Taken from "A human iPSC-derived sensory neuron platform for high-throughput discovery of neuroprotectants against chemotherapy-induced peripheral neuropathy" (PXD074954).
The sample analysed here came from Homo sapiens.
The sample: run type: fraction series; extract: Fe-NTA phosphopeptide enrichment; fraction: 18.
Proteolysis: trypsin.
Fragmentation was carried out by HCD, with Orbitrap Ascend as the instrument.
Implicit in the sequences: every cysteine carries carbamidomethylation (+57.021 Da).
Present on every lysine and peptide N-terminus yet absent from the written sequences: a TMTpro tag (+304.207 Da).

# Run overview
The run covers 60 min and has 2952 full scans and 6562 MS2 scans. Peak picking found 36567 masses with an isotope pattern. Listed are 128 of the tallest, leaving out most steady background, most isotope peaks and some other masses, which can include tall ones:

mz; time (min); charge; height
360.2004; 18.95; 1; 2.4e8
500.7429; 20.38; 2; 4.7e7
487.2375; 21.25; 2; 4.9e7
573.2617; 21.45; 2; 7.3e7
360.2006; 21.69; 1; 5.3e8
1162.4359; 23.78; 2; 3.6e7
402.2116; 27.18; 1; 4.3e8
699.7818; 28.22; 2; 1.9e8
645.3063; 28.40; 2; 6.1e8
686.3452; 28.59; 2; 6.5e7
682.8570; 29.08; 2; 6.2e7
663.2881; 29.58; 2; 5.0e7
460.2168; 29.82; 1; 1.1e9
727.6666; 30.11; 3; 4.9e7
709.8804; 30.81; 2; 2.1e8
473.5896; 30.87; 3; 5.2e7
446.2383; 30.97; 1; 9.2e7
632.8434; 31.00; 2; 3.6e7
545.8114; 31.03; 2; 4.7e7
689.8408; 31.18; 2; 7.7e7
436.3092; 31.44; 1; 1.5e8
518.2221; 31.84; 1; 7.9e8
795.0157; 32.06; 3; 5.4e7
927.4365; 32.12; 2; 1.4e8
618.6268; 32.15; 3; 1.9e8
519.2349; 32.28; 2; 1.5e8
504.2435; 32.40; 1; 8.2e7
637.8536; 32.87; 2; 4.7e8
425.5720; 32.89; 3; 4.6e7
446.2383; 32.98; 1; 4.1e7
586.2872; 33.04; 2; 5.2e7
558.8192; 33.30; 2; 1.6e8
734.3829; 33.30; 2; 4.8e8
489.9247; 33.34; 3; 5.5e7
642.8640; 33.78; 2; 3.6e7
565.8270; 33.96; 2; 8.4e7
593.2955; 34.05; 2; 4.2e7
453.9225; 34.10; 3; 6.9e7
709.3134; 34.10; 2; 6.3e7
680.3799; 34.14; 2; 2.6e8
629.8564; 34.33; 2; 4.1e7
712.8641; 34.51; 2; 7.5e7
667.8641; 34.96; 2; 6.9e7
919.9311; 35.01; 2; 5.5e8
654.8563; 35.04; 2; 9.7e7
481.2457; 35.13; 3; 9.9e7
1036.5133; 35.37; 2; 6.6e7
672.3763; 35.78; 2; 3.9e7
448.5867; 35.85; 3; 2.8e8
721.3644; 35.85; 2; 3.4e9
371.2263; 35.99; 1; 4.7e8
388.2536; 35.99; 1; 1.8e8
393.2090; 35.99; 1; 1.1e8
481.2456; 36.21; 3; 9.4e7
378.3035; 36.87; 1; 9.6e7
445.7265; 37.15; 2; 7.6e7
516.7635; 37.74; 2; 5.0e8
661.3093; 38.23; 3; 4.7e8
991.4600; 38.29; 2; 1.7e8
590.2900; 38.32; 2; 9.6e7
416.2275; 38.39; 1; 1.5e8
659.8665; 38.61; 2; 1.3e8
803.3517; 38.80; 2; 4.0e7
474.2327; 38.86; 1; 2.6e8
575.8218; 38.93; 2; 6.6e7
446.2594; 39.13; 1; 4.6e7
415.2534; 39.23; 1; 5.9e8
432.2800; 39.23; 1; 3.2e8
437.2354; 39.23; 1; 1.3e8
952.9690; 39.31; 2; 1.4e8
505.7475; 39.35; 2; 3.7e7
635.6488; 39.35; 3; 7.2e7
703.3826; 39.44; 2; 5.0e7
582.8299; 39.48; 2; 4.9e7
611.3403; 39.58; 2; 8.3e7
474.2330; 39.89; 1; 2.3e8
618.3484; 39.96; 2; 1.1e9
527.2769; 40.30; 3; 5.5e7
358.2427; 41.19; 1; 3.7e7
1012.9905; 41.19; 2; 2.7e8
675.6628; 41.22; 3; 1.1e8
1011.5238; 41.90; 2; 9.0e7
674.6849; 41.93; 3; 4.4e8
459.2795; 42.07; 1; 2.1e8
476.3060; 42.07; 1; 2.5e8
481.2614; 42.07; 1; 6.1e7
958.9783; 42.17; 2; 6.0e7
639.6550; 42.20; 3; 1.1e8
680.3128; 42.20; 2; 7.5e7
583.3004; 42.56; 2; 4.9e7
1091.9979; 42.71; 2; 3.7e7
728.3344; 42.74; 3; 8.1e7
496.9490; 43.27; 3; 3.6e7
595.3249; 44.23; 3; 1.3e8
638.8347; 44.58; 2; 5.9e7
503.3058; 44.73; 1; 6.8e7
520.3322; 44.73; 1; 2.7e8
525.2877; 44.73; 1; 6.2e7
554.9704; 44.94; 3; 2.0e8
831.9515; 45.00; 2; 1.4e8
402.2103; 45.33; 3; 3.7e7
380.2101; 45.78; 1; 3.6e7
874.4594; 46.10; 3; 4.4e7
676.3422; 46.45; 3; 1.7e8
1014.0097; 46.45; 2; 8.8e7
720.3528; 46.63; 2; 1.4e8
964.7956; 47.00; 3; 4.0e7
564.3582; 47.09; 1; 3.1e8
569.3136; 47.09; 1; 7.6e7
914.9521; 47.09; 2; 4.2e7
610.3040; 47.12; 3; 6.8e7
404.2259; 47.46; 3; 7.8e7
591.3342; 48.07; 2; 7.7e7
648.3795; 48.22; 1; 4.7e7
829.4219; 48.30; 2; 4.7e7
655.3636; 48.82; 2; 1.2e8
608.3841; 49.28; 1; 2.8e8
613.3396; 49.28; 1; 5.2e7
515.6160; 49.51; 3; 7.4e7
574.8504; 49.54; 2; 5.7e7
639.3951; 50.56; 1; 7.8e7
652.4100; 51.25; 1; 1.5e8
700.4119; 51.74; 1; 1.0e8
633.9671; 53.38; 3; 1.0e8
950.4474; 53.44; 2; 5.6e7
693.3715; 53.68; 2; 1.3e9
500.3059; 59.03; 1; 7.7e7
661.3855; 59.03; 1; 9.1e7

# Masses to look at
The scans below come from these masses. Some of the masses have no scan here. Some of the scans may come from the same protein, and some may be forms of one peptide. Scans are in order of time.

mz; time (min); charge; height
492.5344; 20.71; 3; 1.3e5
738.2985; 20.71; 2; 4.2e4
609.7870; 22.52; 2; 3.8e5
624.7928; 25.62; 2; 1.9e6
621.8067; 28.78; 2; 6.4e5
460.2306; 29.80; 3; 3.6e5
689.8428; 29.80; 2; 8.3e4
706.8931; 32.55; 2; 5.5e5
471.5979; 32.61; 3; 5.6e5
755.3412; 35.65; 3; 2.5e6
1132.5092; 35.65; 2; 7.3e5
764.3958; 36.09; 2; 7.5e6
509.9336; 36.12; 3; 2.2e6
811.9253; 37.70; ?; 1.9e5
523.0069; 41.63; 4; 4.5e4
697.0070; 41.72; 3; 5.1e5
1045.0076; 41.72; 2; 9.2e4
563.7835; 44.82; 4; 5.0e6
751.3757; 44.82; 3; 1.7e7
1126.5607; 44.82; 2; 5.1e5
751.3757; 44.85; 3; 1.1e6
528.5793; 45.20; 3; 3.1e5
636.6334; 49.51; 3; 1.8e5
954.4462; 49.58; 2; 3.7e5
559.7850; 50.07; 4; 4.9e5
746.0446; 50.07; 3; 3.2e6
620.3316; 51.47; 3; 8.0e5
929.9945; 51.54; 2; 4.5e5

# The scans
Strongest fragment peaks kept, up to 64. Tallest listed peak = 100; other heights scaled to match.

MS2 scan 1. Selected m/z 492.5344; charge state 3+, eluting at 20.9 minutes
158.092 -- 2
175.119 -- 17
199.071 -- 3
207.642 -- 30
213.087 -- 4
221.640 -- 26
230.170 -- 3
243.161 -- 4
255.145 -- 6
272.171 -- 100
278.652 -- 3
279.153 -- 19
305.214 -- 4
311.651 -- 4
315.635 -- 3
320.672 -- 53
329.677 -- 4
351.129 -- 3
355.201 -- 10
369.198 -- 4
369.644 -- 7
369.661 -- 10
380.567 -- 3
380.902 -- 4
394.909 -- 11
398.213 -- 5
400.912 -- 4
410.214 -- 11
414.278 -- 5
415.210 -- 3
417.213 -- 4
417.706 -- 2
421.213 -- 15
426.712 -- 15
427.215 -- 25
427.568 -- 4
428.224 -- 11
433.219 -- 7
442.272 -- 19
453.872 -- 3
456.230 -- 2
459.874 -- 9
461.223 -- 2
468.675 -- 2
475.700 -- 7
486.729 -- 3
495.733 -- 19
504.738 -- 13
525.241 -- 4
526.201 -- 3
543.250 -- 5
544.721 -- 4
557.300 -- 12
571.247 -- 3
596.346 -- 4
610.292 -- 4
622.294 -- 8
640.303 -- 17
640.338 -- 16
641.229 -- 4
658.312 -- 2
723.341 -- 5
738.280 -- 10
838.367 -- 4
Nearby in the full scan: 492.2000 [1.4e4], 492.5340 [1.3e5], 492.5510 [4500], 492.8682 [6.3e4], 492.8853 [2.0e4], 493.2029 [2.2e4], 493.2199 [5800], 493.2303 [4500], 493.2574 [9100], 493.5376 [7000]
Putative peptide: HDT[Phospho]PDSS[Phospho]PR
Estimated confidence: 95%
Not ruled out: HDT[Phospho]PDS[Phospho]SPR 5%
Peak identities (best match):
272.171,y2
320.672,b3-H3PO4^2
221.640,b1^2
442.272,b1
279.153,b2^2
175.119,y1
640.303,y6-H3PO4
640.338,b3-H3PO4
426.712,b5-H3PO4^2
557.300,b2
428.224,y4-H3PO4
369.661,b3^2
738.280,y6
459.874,prec-H3PO4^3
369.644,y6^2
475.700,b5^2
255.145,y2-NH3
543.250,y5-H3PO4
414.278,a1
641.229,y5
213.087,internal PD
369.198,b4-H3PO4^2
305.214,intact tag
526.201,y4
158.092,y1-NH3
468.675,y8-H3PO4^2

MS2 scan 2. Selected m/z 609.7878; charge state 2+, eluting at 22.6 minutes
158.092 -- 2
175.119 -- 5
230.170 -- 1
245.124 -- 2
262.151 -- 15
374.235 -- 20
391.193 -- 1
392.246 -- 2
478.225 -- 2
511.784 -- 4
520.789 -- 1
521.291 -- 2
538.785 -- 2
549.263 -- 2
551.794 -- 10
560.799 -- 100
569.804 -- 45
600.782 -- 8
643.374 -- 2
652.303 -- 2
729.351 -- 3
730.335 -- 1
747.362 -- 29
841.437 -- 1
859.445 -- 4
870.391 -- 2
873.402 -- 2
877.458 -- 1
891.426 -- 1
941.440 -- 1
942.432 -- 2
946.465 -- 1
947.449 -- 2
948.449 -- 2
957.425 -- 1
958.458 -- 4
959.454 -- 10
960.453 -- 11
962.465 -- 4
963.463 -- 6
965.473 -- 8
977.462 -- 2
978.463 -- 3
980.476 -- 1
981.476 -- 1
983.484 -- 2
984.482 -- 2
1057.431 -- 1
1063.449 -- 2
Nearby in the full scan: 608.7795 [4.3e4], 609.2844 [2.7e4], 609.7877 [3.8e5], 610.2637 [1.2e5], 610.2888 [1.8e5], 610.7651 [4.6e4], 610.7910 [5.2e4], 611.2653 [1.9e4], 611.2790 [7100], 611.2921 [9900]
Putative peptide: S[Phospho]PTASESR
Estimated confidence: 99%
Peak identities:
560.799,prec-H3PO4^2
747.362,y7
262.151,y2
600.782,prec-H2O^2
175.119,y1
859.445,b6-H3PO4
729.351,y7-H2O
245.124,y2-NH3
549.263,y5
478.225,y4
158.092,y1-NH3
643.374,b4-H3PO4
652.303,b3-H2O
957.425,b6
730.335,y7-NH3
391.193,y3

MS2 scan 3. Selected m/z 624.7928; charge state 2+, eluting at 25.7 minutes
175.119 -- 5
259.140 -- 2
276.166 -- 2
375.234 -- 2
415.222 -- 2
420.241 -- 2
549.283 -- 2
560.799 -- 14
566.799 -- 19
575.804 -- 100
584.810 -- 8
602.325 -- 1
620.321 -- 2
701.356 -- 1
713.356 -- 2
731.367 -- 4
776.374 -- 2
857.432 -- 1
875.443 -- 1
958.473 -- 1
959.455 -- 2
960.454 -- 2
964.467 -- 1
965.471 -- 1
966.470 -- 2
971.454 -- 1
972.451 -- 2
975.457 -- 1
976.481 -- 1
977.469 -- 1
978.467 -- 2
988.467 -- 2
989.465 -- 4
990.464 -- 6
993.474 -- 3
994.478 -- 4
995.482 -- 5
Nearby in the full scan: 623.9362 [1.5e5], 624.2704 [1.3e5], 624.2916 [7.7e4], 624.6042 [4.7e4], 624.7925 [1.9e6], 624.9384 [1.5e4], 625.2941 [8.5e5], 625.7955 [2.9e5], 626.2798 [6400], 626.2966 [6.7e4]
Putative peptide: DEAS[Phospho]SVTR
Estimated confidence: 50%
Not ruled out: DEASS[Phospho]VTR 45%
Peak identities (best match):
575.804,prec-H3PO4^2
175.119,y1
731.367,y7-H3PO4
620.321,b3
375.234,y3
420.241,b1
776.374,b5-H3PO4
549.283,b2
276.166,y2
259.140,y2-NH3
976.481,b7-H3PO4
602.325,y6-H3PO4
875.443,b6-H3PO4

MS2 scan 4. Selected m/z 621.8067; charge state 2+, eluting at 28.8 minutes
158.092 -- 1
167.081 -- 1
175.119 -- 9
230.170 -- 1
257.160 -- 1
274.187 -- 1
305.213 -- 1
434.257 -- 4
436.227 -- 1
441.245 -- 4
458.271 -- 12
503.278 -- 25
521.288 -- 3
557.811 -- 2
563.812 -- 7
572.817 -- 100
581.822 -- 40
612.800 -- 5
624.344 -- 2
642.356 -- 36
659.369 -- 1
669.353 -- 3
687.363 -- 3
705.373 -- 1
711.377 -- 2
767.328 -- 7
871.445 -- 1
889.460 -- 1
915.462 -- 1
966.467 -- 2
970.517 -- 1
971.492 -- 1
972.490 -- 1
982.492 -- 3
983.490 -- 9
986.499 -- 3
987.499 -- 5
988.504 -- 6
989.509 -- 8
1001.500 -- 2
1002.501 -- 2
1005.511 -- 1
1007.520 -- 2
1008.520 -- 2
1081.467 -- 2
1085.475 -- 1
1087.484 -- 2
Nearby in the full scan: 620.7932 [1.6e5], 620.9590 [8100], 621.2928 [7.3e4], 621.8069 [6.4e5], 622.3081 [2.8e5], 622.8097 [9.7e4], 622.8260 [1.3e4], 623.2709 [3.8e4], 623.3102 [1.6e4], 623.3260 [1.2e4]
Putative peptide: ES[Phospho]PSPSVR
Estimated confidence: 95%
Peak identities:
572.817,prec-H3PO4^2
642.356,y6
503.278,b2-H3PO4
458.271,y4
175.119,y1
767.328,b4-H2O
612.800,prec-H2O^2
441.245,y4-NH3
434.257,b1
687.363,b4-H3PO4
711.377,y7-H3PO4
624.344,y6-H2O
158.092,y1-NH3
970.517,b7-H3PO4
871.445,b6-H3PO4
305.213,intact tag
257.160,y2-NH3
274.187,y2

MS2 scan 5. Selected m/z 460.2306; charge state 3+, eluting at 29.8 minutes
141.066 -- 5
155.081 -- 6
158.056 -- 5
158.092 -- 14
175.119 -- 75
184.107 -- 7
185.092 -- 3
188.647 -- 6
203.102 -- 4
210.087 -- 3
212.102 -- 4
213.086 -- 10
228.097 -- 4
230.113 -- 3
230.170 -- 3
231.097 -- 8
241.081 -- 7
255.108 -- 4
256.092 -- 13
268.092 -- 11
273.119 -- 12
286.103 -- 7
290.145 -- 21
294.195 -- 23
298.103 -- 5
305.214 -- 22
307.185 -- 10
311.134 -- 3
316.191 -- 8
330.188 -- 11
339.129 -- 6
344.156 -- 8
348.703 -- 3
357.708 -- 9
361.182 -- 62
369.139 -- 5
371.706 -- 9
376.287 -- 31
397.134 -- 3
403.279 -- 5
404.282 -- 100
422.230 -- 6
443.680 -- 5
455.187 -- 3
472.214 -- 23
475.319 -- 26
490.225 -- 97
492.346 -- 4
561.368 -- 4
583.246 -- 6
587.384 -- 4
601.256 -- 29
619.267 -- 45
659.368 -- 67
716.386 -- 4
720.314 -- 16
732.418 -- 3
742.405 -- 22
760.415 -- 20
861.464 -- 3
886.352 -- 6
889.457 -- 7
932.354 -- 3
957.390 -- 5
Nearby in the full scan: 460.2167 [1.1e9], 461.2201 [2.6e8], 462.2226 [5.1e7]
Putative peptide: VAS[Dehydrated]DTEEADR
Estimated confidence: 85%
Not ruled out: VASD[Dehydrated]TEEADR 5%
Peak identities (best match):
404.282,b1
490.225,y4
175.119,y1
659.368,b4
361.182,y3
619.267,y5
376.287,a1
601.256,y5-H2O
475.319,b2
472.214,y4-H2O
742.405,b5-H2O
305.214,intact tag
290.145,y2
760.415,b5
720.314,y6
158.092,y1-NH3
256.092,internal AS[Dehydrated]D
273.119,y2-NH3
268.092,internal S[Dehydrated]DT-H2O
213.086,internal TE-H2O
344.156,y3-NH3
231.097,internal TE
286.103,internal S[Dehydrated]DT
889.457,b6
886.352,y8-H2O
141.066,internal AS[Dehydrated]
957.390,y9-H2O
443.680,y8-H2O^2
203.102,internal TE-CO
861.464,a6
732.418,a5

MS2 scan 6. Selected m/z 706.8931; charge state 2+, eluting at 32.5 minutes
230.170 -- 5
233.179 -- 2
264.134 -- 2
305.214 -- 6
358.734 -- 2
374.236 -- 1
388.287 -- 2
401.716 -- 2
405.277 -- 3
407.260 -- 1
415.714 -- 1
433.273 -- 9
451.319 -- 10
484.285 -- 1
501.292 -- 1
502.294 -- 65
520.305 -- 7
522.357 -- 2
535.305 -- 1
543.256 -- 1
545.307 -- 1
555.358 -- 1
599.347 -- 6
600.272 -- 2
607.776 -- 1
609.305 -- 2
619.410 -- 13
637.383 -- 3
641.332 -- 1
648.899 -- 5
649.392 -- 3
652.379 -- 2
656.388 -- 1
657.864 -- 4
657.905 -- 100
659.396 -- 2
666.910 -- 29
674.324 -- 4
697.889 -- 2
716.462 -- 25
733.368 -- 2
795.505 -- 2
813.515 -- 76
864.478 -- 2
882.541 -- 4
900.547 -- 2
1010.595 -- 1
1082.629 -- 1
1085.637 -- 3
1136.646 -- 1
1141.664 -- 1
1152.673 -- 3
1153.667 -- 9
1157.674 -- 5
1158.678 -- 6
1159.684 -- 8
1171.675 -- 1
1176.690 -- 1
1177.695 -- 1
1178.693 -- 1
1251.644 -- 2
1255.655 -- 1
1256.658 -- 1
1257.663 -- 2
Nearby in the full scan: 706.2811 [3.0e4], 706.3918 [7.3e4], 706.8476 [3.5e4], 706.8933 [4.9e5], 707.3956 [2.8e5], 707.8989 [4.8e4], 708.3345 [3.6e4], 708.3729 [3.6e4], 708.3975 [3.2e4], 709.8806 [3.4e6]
Putative peptide: QS[Phospho]PPPAK
Estimated confidence: 99%
Peak identities:
657.905,prec-H3PO4^2
813.515,y5
502.294,b2-H3PO4
716.462,y4
619.410,y3
451.319,y1
433.273,b1
599.347,b3-H3PO4
305.214,intact tag
882.541,y6-H3PO4
405.277,a1
600.272,b2
522.357,y2
697.889,prec-H2O^2
358.734,y4^2
407.260,y5^2

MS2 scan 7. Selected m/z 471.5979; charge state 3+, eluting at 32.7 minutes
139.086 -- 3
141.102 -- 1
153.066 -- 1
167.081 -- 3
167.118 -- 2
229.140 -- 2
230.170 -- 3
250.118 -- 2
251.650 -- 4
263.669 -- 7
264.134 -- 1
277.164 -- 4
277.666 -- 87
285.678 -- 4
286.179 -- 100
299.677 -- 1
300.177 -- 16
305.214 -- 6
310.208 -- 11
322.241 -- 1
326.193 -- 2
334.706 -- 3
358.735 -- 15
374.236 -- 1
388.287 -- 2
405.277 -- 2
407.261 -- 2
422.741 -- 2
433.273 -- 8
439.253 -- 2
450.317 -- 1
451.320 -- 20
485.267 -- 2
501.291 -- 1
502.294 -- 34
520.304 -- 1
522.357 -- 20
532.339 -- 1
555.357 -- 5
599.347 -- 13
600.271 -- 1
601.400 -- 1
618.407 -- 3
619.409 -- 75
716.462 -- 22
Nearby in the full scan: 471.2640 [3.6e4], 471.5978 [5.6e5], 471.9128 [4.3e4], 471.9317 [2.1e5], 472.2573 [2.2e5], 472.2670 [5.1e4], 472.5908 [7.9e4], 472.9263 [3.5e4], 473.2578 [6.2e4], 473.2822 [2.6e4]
Same neutral mass as scan 6, in a different charge state and at about the same time. The peaks in common include scan 6's b1, b2, y1, y2, y3, y4, y4^2 and y5^2.
Putative peptide: QS[Phospho]PPPAK
Estimated confidence: 99%
Peak identities:
619.409,y3
502.294,b2-H3PO4
716.462,y4
522.357,y2
451.320,y1
358.735,y4^2
599.347,b3-H3PO4
310.208,y3^2
433.273,b1
305.214,intact tag
407.261,y5^2
405.277,a1
601.400,y3-H2O
600.271,b2

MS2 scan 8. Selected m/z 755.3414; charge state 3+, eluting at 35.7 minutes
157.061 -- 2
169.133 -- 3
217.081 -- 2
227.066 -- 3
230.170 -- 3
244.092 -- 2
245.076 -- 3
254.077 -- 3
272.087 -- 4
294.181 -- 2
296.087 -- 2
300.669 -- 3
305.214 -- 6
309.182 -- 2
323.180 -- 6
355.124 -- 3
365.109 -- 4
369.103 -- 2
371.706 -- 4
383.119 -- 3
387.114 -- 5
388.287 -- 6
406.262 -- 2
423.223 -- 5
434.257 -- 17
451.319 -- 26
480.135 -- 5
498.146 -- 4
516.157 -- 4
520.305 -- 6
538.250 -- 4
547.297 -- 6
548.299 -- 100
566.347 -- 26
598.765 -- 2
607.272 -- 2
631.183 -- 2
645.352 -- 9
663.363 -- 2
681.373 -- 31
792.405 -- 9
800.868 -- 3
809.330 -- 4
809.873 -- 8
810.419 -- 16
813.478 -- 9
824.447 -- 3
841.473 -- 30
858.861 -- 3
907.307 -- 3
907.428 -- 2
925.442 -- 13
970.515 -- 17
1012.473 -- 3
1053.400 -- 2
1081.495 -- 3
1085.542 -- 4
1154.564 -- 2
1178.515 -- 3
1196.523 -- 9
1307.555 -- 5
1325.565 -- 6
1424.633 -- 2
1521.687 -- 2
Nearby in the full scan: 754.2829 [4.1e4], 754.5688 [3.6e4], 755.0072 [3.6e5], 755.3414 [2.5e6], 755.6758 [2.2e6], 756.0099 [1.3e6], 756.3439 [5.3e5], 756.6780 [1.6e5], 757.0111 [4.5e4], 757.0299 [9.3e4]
Putative peptide: ENPPVEDS[Phospho]SDEDDK
Estimated confidence: 95%
Not ruled out: ENPPVEDSS[Phospho]DEDDK 5%
Peak identities (best match):
548.299,b2
681.373,y3
841.473,b5
451.319,y1
566.347,y2
434.257,b1
970.515,b6
810.419,y4
925.442,y5
645.352,b3
1196.523,y8-H3PO4
792.405,y4-H2O
813.478,a5
809.873,y12-H3PO4^2
520.305,a2
1325.565,y9-H3PO4
305.214,intact tag
423.223,internal PPVE
1085.542,b7
538.250,internal PPVED
245.076,internal ED
1012.473,y6
858.861,y12^2
1081.495,y7-H3PO4
227.066,internal ED-H2O
824.447,b5-NH3
1424.633,y10-H3PO4
663.363,y3-H2O
1521.687,y11-H3PO4
294.181,internal PPV
406.262,a1
598.765,y8-H3PO4^2
907.428,y5-H2O
1154.564,b8-H3PO4
217.081,internal ED-CO

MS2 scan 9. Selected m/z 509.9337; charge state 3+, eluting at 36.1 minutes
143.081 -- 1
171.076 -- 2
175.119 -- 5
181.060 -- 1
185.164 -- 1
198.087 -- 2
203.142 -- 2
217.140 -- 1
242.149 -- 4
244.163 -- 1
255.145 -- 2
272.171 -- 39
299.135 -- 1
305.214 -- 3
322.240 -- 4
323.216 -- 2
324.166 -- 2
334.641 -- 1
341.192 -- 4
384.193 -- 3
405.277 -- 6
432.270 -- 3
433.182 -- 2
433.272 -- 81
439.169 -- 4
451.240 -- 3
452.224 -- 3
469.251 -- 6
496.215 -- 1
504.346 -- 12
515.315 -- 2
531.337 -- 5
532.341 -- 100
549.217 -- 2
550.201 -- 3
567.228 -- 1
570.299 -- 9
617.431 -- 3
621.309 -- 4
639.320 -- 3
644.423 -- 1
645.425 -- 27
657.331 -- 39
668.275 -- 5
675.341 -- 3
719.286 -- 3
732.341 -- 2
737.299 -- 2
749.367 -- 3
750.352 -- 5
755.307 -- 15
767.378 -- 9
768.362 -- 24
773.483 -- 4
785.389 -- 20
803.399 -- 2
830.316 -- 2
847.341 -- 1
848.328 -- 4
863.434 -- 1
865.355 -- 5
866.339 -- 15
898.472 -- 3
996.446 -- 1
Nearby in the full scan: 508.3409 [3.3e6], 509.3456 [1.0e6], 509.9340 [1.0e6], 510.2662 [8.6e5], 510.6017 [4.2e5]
Putative peptide: QVLQSTQS[Phospho]PR
Estimated confidence: 99%
Peak identities:
532.341,b2
433.272,b1
272.171,y2
657.331,y6-H3PO4
645.425,b3
785.389,y7-H3PO4
866.339,y7-NH3
755.307,y6
504.346,a2
570.299,y5-H3PO4
469.251,y4-H3PO4
405.277,a1
175.119,y1
668.275,y5
865.355,y7-H2O
773.483,b4
439.169,y3
242.149,internal LQ
341.192,y3-H3PO4
305.214,intact tag
550.201,y4-NH3
617.431,a3
898.472,y8-H3PO4
255.145,y2-NH3
737.299,y6-H2O
549.217,y4-H2O
433.182,y7-H2O^2
515.315,b2-NH3
567.228,y4
334.641,y5^2
996.446,y8

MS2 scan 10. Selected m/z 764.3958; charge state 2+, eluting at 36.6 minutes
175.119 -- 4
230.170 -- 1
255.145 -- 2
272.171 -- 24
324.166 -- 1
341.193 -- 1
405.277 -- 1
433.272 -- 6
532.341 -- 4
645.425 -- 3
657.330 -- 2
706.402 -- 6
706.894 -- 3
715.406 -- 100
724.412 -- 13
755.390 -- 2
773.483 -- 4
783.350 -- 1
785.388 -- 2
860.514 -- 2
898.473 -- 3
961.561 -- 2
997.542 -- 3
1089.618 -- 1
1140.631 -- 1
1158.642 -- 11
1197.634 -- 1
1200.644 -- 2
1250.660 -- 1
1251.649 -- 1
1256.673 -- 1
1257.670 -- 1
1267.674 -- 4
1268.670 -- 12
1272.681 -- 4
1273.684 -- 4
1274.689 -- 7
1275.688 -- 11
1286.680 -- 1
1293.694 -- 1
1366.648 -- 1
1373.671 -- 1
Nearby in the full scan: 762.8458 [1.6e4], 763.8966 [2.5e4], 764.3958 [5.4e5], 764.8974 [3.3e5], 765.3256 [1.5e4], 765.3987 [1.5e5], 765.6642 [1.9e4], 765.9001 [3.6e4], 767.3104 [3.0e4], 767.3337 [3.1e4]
The same neutral mass as scan 9, at another charge. The peaks in common include scan 9's b1, b2, b3, b4, y1 and y2.
Putative peptide: QVLQSTQS[Phospho]PR
Estimated confidence: 99%
Peak identities:
715.406,prec-H3PO4^2
272.171,y2
1158.642,b8-H3PO4
433.272,b1
773.483,b4
532.341,b2
175.119,y1
645.425,b3
997.542,y9-H3PO4
898.473,y8-H3PO4
255.145,y2-NH3
755.390,prec-H2O^2
860.514,b5
785.388,y7-H3PO4
657.330,y6-H3PO4
961.561,b6
1089.618,b7
405.277,a1
341.193,y3-H3PO4

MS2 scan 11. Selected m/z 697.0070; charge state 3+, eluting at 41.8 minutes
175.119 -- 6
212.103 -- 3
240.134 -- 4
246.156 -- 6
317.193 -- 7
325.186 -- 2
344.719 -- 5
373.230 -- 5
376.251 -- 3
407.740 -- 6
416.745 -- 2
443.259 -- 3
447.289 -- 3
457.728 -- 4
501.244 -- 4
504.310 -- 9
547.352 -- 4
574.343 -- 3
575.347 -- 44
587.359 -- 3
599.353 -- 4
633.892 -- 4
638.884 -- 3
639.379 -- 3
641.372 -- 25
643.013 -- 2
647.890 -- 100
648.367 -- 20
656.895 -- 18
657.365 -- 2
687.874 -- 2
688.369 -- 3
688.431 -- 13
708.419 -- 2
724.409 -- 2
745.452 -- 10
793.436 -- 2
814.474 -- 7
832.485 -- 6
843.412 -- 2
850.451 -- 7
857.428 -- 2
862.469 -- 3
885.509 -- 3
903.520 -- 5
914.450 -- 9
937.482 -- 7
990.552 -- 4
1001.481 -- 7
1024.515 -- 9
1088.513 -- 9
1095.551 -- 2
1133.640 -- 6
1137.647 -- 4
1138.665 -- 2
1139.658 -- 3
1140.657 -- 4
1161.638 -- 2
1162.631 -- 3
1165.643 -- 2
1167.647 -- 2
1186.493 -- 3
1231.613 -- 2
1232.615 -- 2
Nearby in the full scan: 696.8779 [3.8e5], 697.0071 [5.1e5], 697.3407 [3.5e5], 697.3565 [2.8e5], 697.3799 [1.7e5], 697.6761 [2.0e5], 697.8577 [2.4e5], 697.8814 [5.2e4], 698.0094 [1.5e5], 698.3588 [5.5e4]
Putative peptide: AAGALGSASSGS[Phospho]M[Oxidation]PNLAAR
Estimated confidence: 98%
Peak identities:
575.347,b4
641.372,y6
688.431,b5
745.452,b6
504.310,b3
914.450,y9-H3PO4
1088.513,y11-H3PO4
1001.481,y10-H3PO4
814.474,b7-H2O
317.193,y3
175.119,y1
832.485,b7
246.156,y2
903.520,b8
547.352,a4
990.552,b9
501.244,y10-H3PO4^2
457.728,y9-H3PO4^2
447.289,b2
376.251,b1
212.103,internal PN
885.509,b8-H2O
1186.493,y11
325.186,internal PNL
857.428,y8-H3PO4
724.409,y7-CH4SO

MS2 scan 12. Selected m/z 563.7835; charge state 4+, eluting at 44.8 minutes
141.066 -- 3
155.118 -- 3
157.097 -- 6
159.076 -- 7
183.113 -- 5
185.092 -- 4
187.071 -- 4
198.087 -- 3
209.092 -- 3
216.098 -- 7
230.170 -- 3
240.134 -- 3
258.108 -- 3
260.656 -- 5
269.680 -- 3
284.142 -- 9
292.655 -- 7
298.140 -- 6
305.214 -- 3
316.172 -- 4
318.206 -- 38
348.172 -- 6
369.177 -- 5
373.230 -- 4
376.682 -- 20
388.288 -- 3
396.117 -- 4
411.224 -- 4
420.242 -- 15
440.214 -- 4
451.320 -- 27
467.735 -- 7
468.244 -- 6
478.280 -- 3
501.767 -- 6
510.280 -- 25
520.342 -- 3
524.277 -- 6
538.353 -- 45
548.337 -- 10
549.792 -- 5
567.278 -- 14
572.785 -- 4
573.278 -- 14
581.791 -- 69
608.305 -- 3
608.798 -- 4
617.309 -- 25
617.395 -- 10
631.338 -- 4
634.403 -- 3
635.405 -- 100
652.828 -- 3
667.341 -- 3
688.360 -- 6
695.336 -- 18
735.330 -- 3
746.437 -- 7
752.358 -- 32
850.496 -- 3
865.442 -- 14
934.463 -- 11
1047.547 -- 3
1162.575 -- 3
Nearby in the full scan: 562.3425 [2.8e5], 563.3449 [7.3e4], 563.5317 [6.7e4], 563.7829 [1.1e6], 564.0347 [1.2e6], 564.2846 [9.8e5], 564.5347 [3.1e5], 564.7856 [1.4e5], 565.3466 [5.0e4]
Putative peptide: DM[Oxidation]QGLS[Phospho]LDAASQPSK
Estimated confidence: 99%
Peak identities:
635.405,y3
538.353,y2
318.206,y3^2
752.358,b4
451.320,y1
695.336,b3
420.242,b1
865.442,b5
567.278,b2
934.463,b6-H3PO4
617.395,y3-H2O
216.098,internal SQ
746.437,y4-NH3
159.076,internal AS
688.360,b4-CH4SO
157.097,internal PS-CO
631.338,b3-CH4SO
396.117,internal S[Phospho]LD
373.230,y4-H2O^2
187.071,internal DA
185.092,internal PS
305.214,intact tag
269.680,y2^2
850.496,y5
520.342,y2-H2O
1047.547,b7-H3PO4
198.087,internal SQ-H2O
735.330,b4-NH3
258.108,internal DAA
1162.575,b8-H3PO4
141.066,internal AS-H2O
667.341,a3

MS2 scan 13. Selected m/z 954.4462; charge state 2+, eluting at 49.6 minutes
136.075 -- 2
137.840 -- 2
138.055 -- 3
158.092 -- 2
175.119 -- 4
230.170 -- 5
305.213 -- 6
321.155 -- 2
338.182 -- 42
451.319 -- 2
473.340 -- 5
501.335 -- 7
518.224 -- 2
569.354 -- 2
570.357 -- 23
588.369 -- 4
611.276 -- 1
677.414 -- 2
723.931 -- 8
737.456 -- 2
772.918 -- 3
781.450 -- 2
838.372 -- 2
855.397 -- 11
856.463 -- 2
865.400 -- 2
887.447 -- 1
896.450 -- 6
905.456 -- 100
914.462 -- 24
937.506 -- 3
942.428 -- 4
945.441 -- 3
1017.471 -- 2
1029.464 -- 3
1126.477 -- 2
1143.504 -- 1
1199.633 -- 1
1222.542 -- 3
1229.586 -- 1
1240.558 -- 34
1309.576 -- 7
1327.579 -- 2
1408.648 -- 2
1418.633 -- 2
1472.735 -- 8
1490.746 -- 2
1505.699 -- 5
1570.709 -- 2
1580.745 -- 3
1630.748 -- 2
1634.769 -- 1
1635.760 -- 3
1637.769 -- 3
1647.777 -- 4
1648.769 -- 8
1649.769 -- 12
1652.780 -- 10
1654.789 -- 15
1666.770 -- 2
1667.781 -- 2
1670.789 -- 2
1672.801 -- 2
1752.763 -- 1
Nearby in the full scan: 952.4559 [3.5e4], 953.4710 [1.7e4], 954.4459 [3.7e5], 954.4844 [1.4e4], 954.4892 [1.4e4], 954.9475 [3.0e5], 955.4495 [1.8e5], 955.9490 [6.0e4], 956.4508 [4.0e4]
Putative peptide: PVS[Phospho]PNSSPFGTDYR
Estimated confidence: 99%
Peak identities:
905.456,prec-H3PO4^2
338.182,y2
1240.558,y11
570.357,b3-H3PO4
855.397,y7
1472.735,b12-H3PO4
501.335,b2
1309.576,y12-H3PO4
305.213,intact tag
473.340,a2
175.119,y1
942.428,y8
1029.464,y9
1222.542,y11-H2O
945.441,prec-H2O^2
781.450,b5-H3PO4
1408.648,y13-H3PO4
136.075,imm Y
321.155,y2-NH3
1570.709,b12
518.224,internal PFGTD
838.372,y7-NH3
1126.477,y10-NH3
158.092,y1-NH3
1199.633,b9-H3PO4
611.276,y5
1143.504,y10

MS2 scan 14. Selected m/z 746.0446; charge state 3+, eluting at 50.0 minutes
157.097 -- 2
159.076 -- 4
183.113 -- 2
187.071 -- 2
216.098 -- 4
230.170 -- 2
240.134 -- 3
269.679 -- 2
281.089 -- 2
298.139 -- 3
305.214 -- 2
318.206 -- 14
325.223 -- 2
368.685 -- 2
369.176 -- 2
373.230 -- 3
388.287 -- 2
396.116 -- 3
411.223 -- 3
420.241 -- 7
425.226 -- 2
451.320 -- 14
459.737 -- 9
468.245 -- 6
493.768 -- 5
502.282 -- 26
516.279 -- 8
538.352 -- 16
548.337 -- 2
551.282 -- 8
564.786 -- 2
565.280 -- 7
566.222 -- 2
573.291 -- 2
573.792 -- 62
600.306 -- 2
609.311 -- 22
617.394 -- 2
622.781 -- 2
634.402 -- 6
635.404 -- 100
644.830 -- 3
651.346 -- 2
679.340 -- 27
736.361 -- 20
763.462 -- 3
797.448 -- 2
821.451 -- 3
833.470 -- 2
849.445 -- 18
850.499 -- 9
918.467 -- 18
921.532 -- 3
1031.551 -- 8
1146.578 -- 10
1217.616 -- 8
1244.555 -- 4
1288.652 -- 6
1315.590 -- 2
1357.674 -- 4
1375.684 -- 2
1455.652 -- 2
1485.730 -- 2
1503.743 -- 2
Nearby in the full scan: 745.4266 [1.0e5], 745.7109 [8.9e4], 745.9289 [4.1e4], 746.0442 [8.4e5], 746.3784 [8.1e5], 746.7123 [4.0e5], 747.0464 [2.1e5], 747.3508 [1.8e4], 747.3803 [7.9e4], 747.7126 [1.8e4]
Against scan 12, the neutral mass is about 15.99 Da lighter. Shared peaks include that scan's b1, y1, y2, y2^2, y3, y3^2 and y5. Moved by the same mass: scan 12's b2 to 551.282, b3 to 679.340, b4 to 736.361, b5 to 849.445.
Putative peptide: DMQGLS[Phospho]LDAASQPSK
Estimated confidence: 99%
Peak identities:
635.404,y3
679.340,b3
736.361,b4
918.467,b6-H3PO4
849.445,b5
538.352,y2
451.320,y1
318.206,y3^2
1146.578,b8-H3PO4
850.499,y5
1031.551,b7-H3PO4
551.282,b2
1217.616,b9-H3PO4
420.241,b1
1288.652,b10-H3PO4
216.098,internal SQ
1244.555,b8
159.076,internal AS
373.230,y4-H2O^2
396.116,internal S[Phospho]LD
821.451,a5
921.532,y6
763.462,y4
1503.743,b12-H3PO4
617.394,y3-H2O
305.214,intact tag
269.679,y2^2
833.470,y5-NH3
651.346,a3
281.089,internal LS[Phospho]
1315.590,b9
1375.684,b11-H3PO4
187.071,internal DA
1455.652,b11-H2O

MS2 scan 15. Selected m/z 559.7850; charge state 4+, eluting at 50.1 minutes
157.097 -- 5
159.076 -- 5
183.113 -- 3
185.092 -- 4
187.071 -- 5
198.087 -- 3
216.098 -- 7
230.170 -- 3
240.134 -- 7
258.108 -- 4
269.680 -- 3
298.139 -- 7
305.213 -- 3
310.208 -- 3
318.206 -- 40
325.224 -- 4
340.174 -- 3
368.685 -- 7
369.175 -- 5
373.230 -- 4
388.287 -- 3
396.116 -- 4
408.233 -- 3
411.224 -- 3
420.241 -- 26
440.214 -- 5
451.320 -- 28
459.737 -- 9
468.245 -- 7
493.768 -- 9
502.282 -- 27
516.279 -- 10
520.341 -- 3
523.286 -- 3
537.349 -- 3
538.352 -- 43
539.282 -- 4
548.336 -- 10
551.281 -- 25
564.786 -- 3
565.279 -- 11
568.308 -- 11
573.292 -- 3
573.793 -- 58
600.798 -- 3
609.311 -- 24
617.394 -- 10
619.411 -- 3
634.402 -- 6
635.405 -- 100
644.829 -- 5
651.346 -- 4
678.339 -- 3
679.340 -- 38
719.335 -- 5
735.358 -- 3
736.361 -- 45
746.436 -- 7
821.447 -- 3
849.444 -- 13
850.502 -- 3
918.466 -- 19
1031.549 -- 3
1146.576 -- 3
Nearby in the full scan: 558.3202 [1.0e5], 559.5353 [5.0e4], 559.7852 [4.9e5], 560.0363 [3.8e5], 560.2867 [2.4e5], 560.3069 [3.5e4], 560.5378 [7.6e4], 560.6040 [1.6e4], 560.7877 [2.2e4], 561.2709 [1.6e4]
Same neutral mass as scan 14, in a different charge state and at about the same time. Recurring here: scan 14's b4, b5, y1, y2, y2^2, y3, y3^2 and y5.
Putative peptide: DMQGLS[Phospho]LDAASQPSK
Estimated confidence: 99%
Peak identities:
635.405,y3
736.361,b4
538.352,y2
318.206,y3^2
679.340,b3
451.320,y1
420.241,b1
551.281,b2
918.466,b6-H3PO4
849.444,b5
617.394,y3-H2O
216.098,internal SQ
746.436,y4-NH3
719.335,b4-NH3
157.097,internal PS-CO
159.076,internal AS
187.071,internal DA
396.116,internal S[Phospho]LD
373.230,y4-H2O^2
651.346,a3
258.108,internal DAA
185.092,internal PS
305.213,intact tag
269.680,y2^2
1031.549,b7-H3PO4
850.502,y5
520.341,y2-H2O
198.087,internal SQ-H2O
523.286,a2
1146.576,b8-H3PO4
821.447,a5

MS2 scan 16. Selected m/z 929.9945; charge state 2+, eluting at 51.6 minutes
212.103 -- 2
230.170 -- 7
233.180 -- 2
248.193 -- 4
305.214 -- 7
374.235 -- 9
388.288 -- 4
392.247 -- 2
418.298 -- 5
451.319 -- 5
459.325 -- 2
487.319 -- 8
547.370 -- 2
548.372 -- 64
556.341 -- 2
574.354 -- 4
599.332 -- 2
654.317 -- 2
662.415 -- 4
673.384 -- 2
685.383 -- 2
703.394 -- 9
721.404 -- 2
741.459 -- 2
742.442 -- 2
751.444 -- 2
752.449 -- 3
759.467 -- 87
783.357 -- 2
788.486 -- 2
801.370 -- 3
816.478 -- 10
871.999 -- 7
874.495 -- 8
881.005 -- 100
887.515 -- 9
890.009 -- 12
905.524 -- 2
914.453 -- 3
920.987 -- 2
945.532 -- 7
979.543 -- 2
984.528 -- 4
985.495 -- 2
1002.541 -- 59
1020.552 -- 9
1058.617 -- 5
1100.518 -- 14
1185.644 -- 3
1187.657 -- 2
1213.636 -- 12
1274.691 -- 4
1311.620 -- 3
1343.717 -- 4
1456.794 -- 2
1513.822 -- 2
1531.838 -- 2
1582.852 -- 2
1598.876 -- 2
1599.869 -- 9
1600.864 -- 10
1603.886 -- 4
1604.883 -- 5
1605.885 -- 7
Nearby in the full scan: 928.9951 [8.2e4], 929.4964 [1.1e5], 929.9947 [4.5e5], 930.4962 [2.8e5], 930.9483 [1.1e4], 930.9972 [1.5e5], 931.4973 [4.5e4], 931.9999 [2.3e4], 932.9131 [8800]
Putative peptide: S[Phospho]LSELADPNPK
Estimated confidence: 95%
Peak identities:
881.005,prec-H3PO4^2
759.467,y4
548.372,y2
1002.541,b7-H3PO4
1100.518,b7
1213.636,b9-H3PO4
816.478,b5-H3PO4
703.394,b4-H3PO4
887.515,b6-H3PO4
874.495,y5
487.319,b2-H3PO4
305.214,intact tag
945.532,y6
451.319,y1
1058.617,y7
1274.691,y9
574.354,b3-H3PO4
662.415,y3
914.453,b5
801.370,b4
1311.620,b9
1187.657,y8
920.987,prec-H2O^2
741.459,y4-H2O
654.317,b3-H2O
985.495,b6
685.383,y10-H2O^2
742.442,y4-NH3
783.357,b4-H2O
212.103,internal PN

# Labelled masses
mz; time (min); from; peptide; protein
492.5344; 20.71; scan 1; HDT[Phospho]PDSS[Phospho]PR (site uncertain); BUD13
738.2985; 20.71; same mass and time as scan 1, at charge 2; HDT[Phospho]PDSS[Phospho]PR (site uncertain); BUD13
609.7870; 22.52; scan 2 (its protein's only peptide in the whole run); S[Phospho]PTASESR; FLCN (rests on one peptide)
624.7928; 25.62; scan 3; DEAS[Phospho]SVTR (site uncertain); ZC3H18
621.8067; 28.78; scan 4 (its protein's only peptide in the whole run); ES[Phospho]PSPSVR; CC2D1B (rests on one peptide)
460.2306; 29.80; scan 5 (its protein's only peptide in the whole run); VAS[Dehydrated]DTEEADR (site uncertain); RERE (rests on one peptide)
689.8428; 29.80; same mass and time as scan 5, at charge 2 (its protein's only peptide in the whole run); VAS[Dehydrated]DTEEADR (site uncertain); RERE (rests on one peptide)
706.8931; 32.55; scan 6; QS[Phospho]PPPAK; ZC3H18
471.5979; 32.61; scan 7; QS[Phospho]PPPAK; ZC3H18
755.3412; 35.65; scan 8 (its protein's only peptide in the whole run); ENPPVEDS[Phospho]SDEDDK (site uncertain); STT3B (rests on one peptide)
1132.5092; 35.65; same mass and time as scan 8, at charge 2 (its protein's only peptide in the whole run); ENPPVEDS[Phospho]SDEDDK (site uncertain); STT3B (rests on one peptide)
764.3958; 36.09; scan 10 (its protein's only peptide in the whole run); QVLQSTQS[Phospho]PR; PALM2AKAP2 (rests on one peptide)
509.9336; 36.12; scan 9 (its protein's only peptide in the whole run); QVLQSTQS[Phospho]PR; PALM2AKAP2 (rests on one peptide)
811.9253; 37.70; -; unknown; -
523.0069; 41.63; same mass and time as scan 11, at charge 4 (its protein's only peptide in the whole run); AAGALGSASSGS[Phospho]M[Oxidation]PNLAAR; FRMD4A (rests on one peptide)
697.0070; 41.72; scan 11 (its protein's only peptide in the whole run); AAGALGSASSGS[Phospho]M[Oxidation]PNLAAR; FRMD4A (rests on one peptide)
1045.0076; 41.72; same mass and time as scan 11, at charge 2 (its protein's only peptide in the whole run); AAGALGSASSGS[Phospho]M[Oxidation]PNLAAR; FRMD4A (rests on one peptide)
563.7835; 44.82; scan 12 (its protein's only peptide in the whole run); DM[Oxidation]QGLS[Phospho]LDAASQPSK; MVB12A (rests on one peptide)
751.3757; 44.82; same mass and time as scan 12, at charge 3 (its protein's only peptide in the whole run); DM[Oxidation]QGLS[Phospho]LDAASQPSK; MVB12A (rests on one peptide)
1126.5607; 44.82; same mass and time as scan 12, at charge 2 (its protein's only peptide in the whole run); DM[Oxidation]QGLS[Phospho]LDAASQPSK; MVB12A (rests on one peptide)
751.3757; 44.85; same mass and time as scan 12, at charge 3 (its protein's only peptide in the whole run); DM[Oxidation]QGLS[Phospho]LDAASQPSK; MVB12A (rests on one peptide)
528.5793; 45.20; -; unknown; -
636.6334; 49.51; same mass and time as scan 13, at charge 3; PVS[Phospho]PNSSPFGTDYR; CTTNBP2NL
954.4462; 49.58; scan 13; PVS[Phospho]PNSSPFGTDYR; CTTNBP2NL
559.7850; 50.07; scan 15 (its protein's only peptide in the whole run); DMQGLS[Phospho]LDAASQPSK; MVB12A (rests on one peptide)
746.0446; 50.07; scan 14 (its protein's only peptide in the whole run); DMQGLS[Phospho]LDAASQPSK; MVB12A (rests on one peptide)
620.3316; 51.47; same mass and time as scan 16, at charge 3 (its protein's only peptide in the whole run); S[Phospho]LSELADPNPK; PSD (rests on one peptide)
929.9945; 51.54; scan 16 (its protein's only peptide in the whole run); S[Phospho]LSELADPNPK; PSD (rests on one peptide)

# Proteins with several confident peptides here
- Scans 3, 6 and 7: 2 peptides of Zinc finger CCCH domain-containing protein 18 (ZC3H18, Q86VM9). These scans cover residues 114-121 and 841-847 of its 953 residues.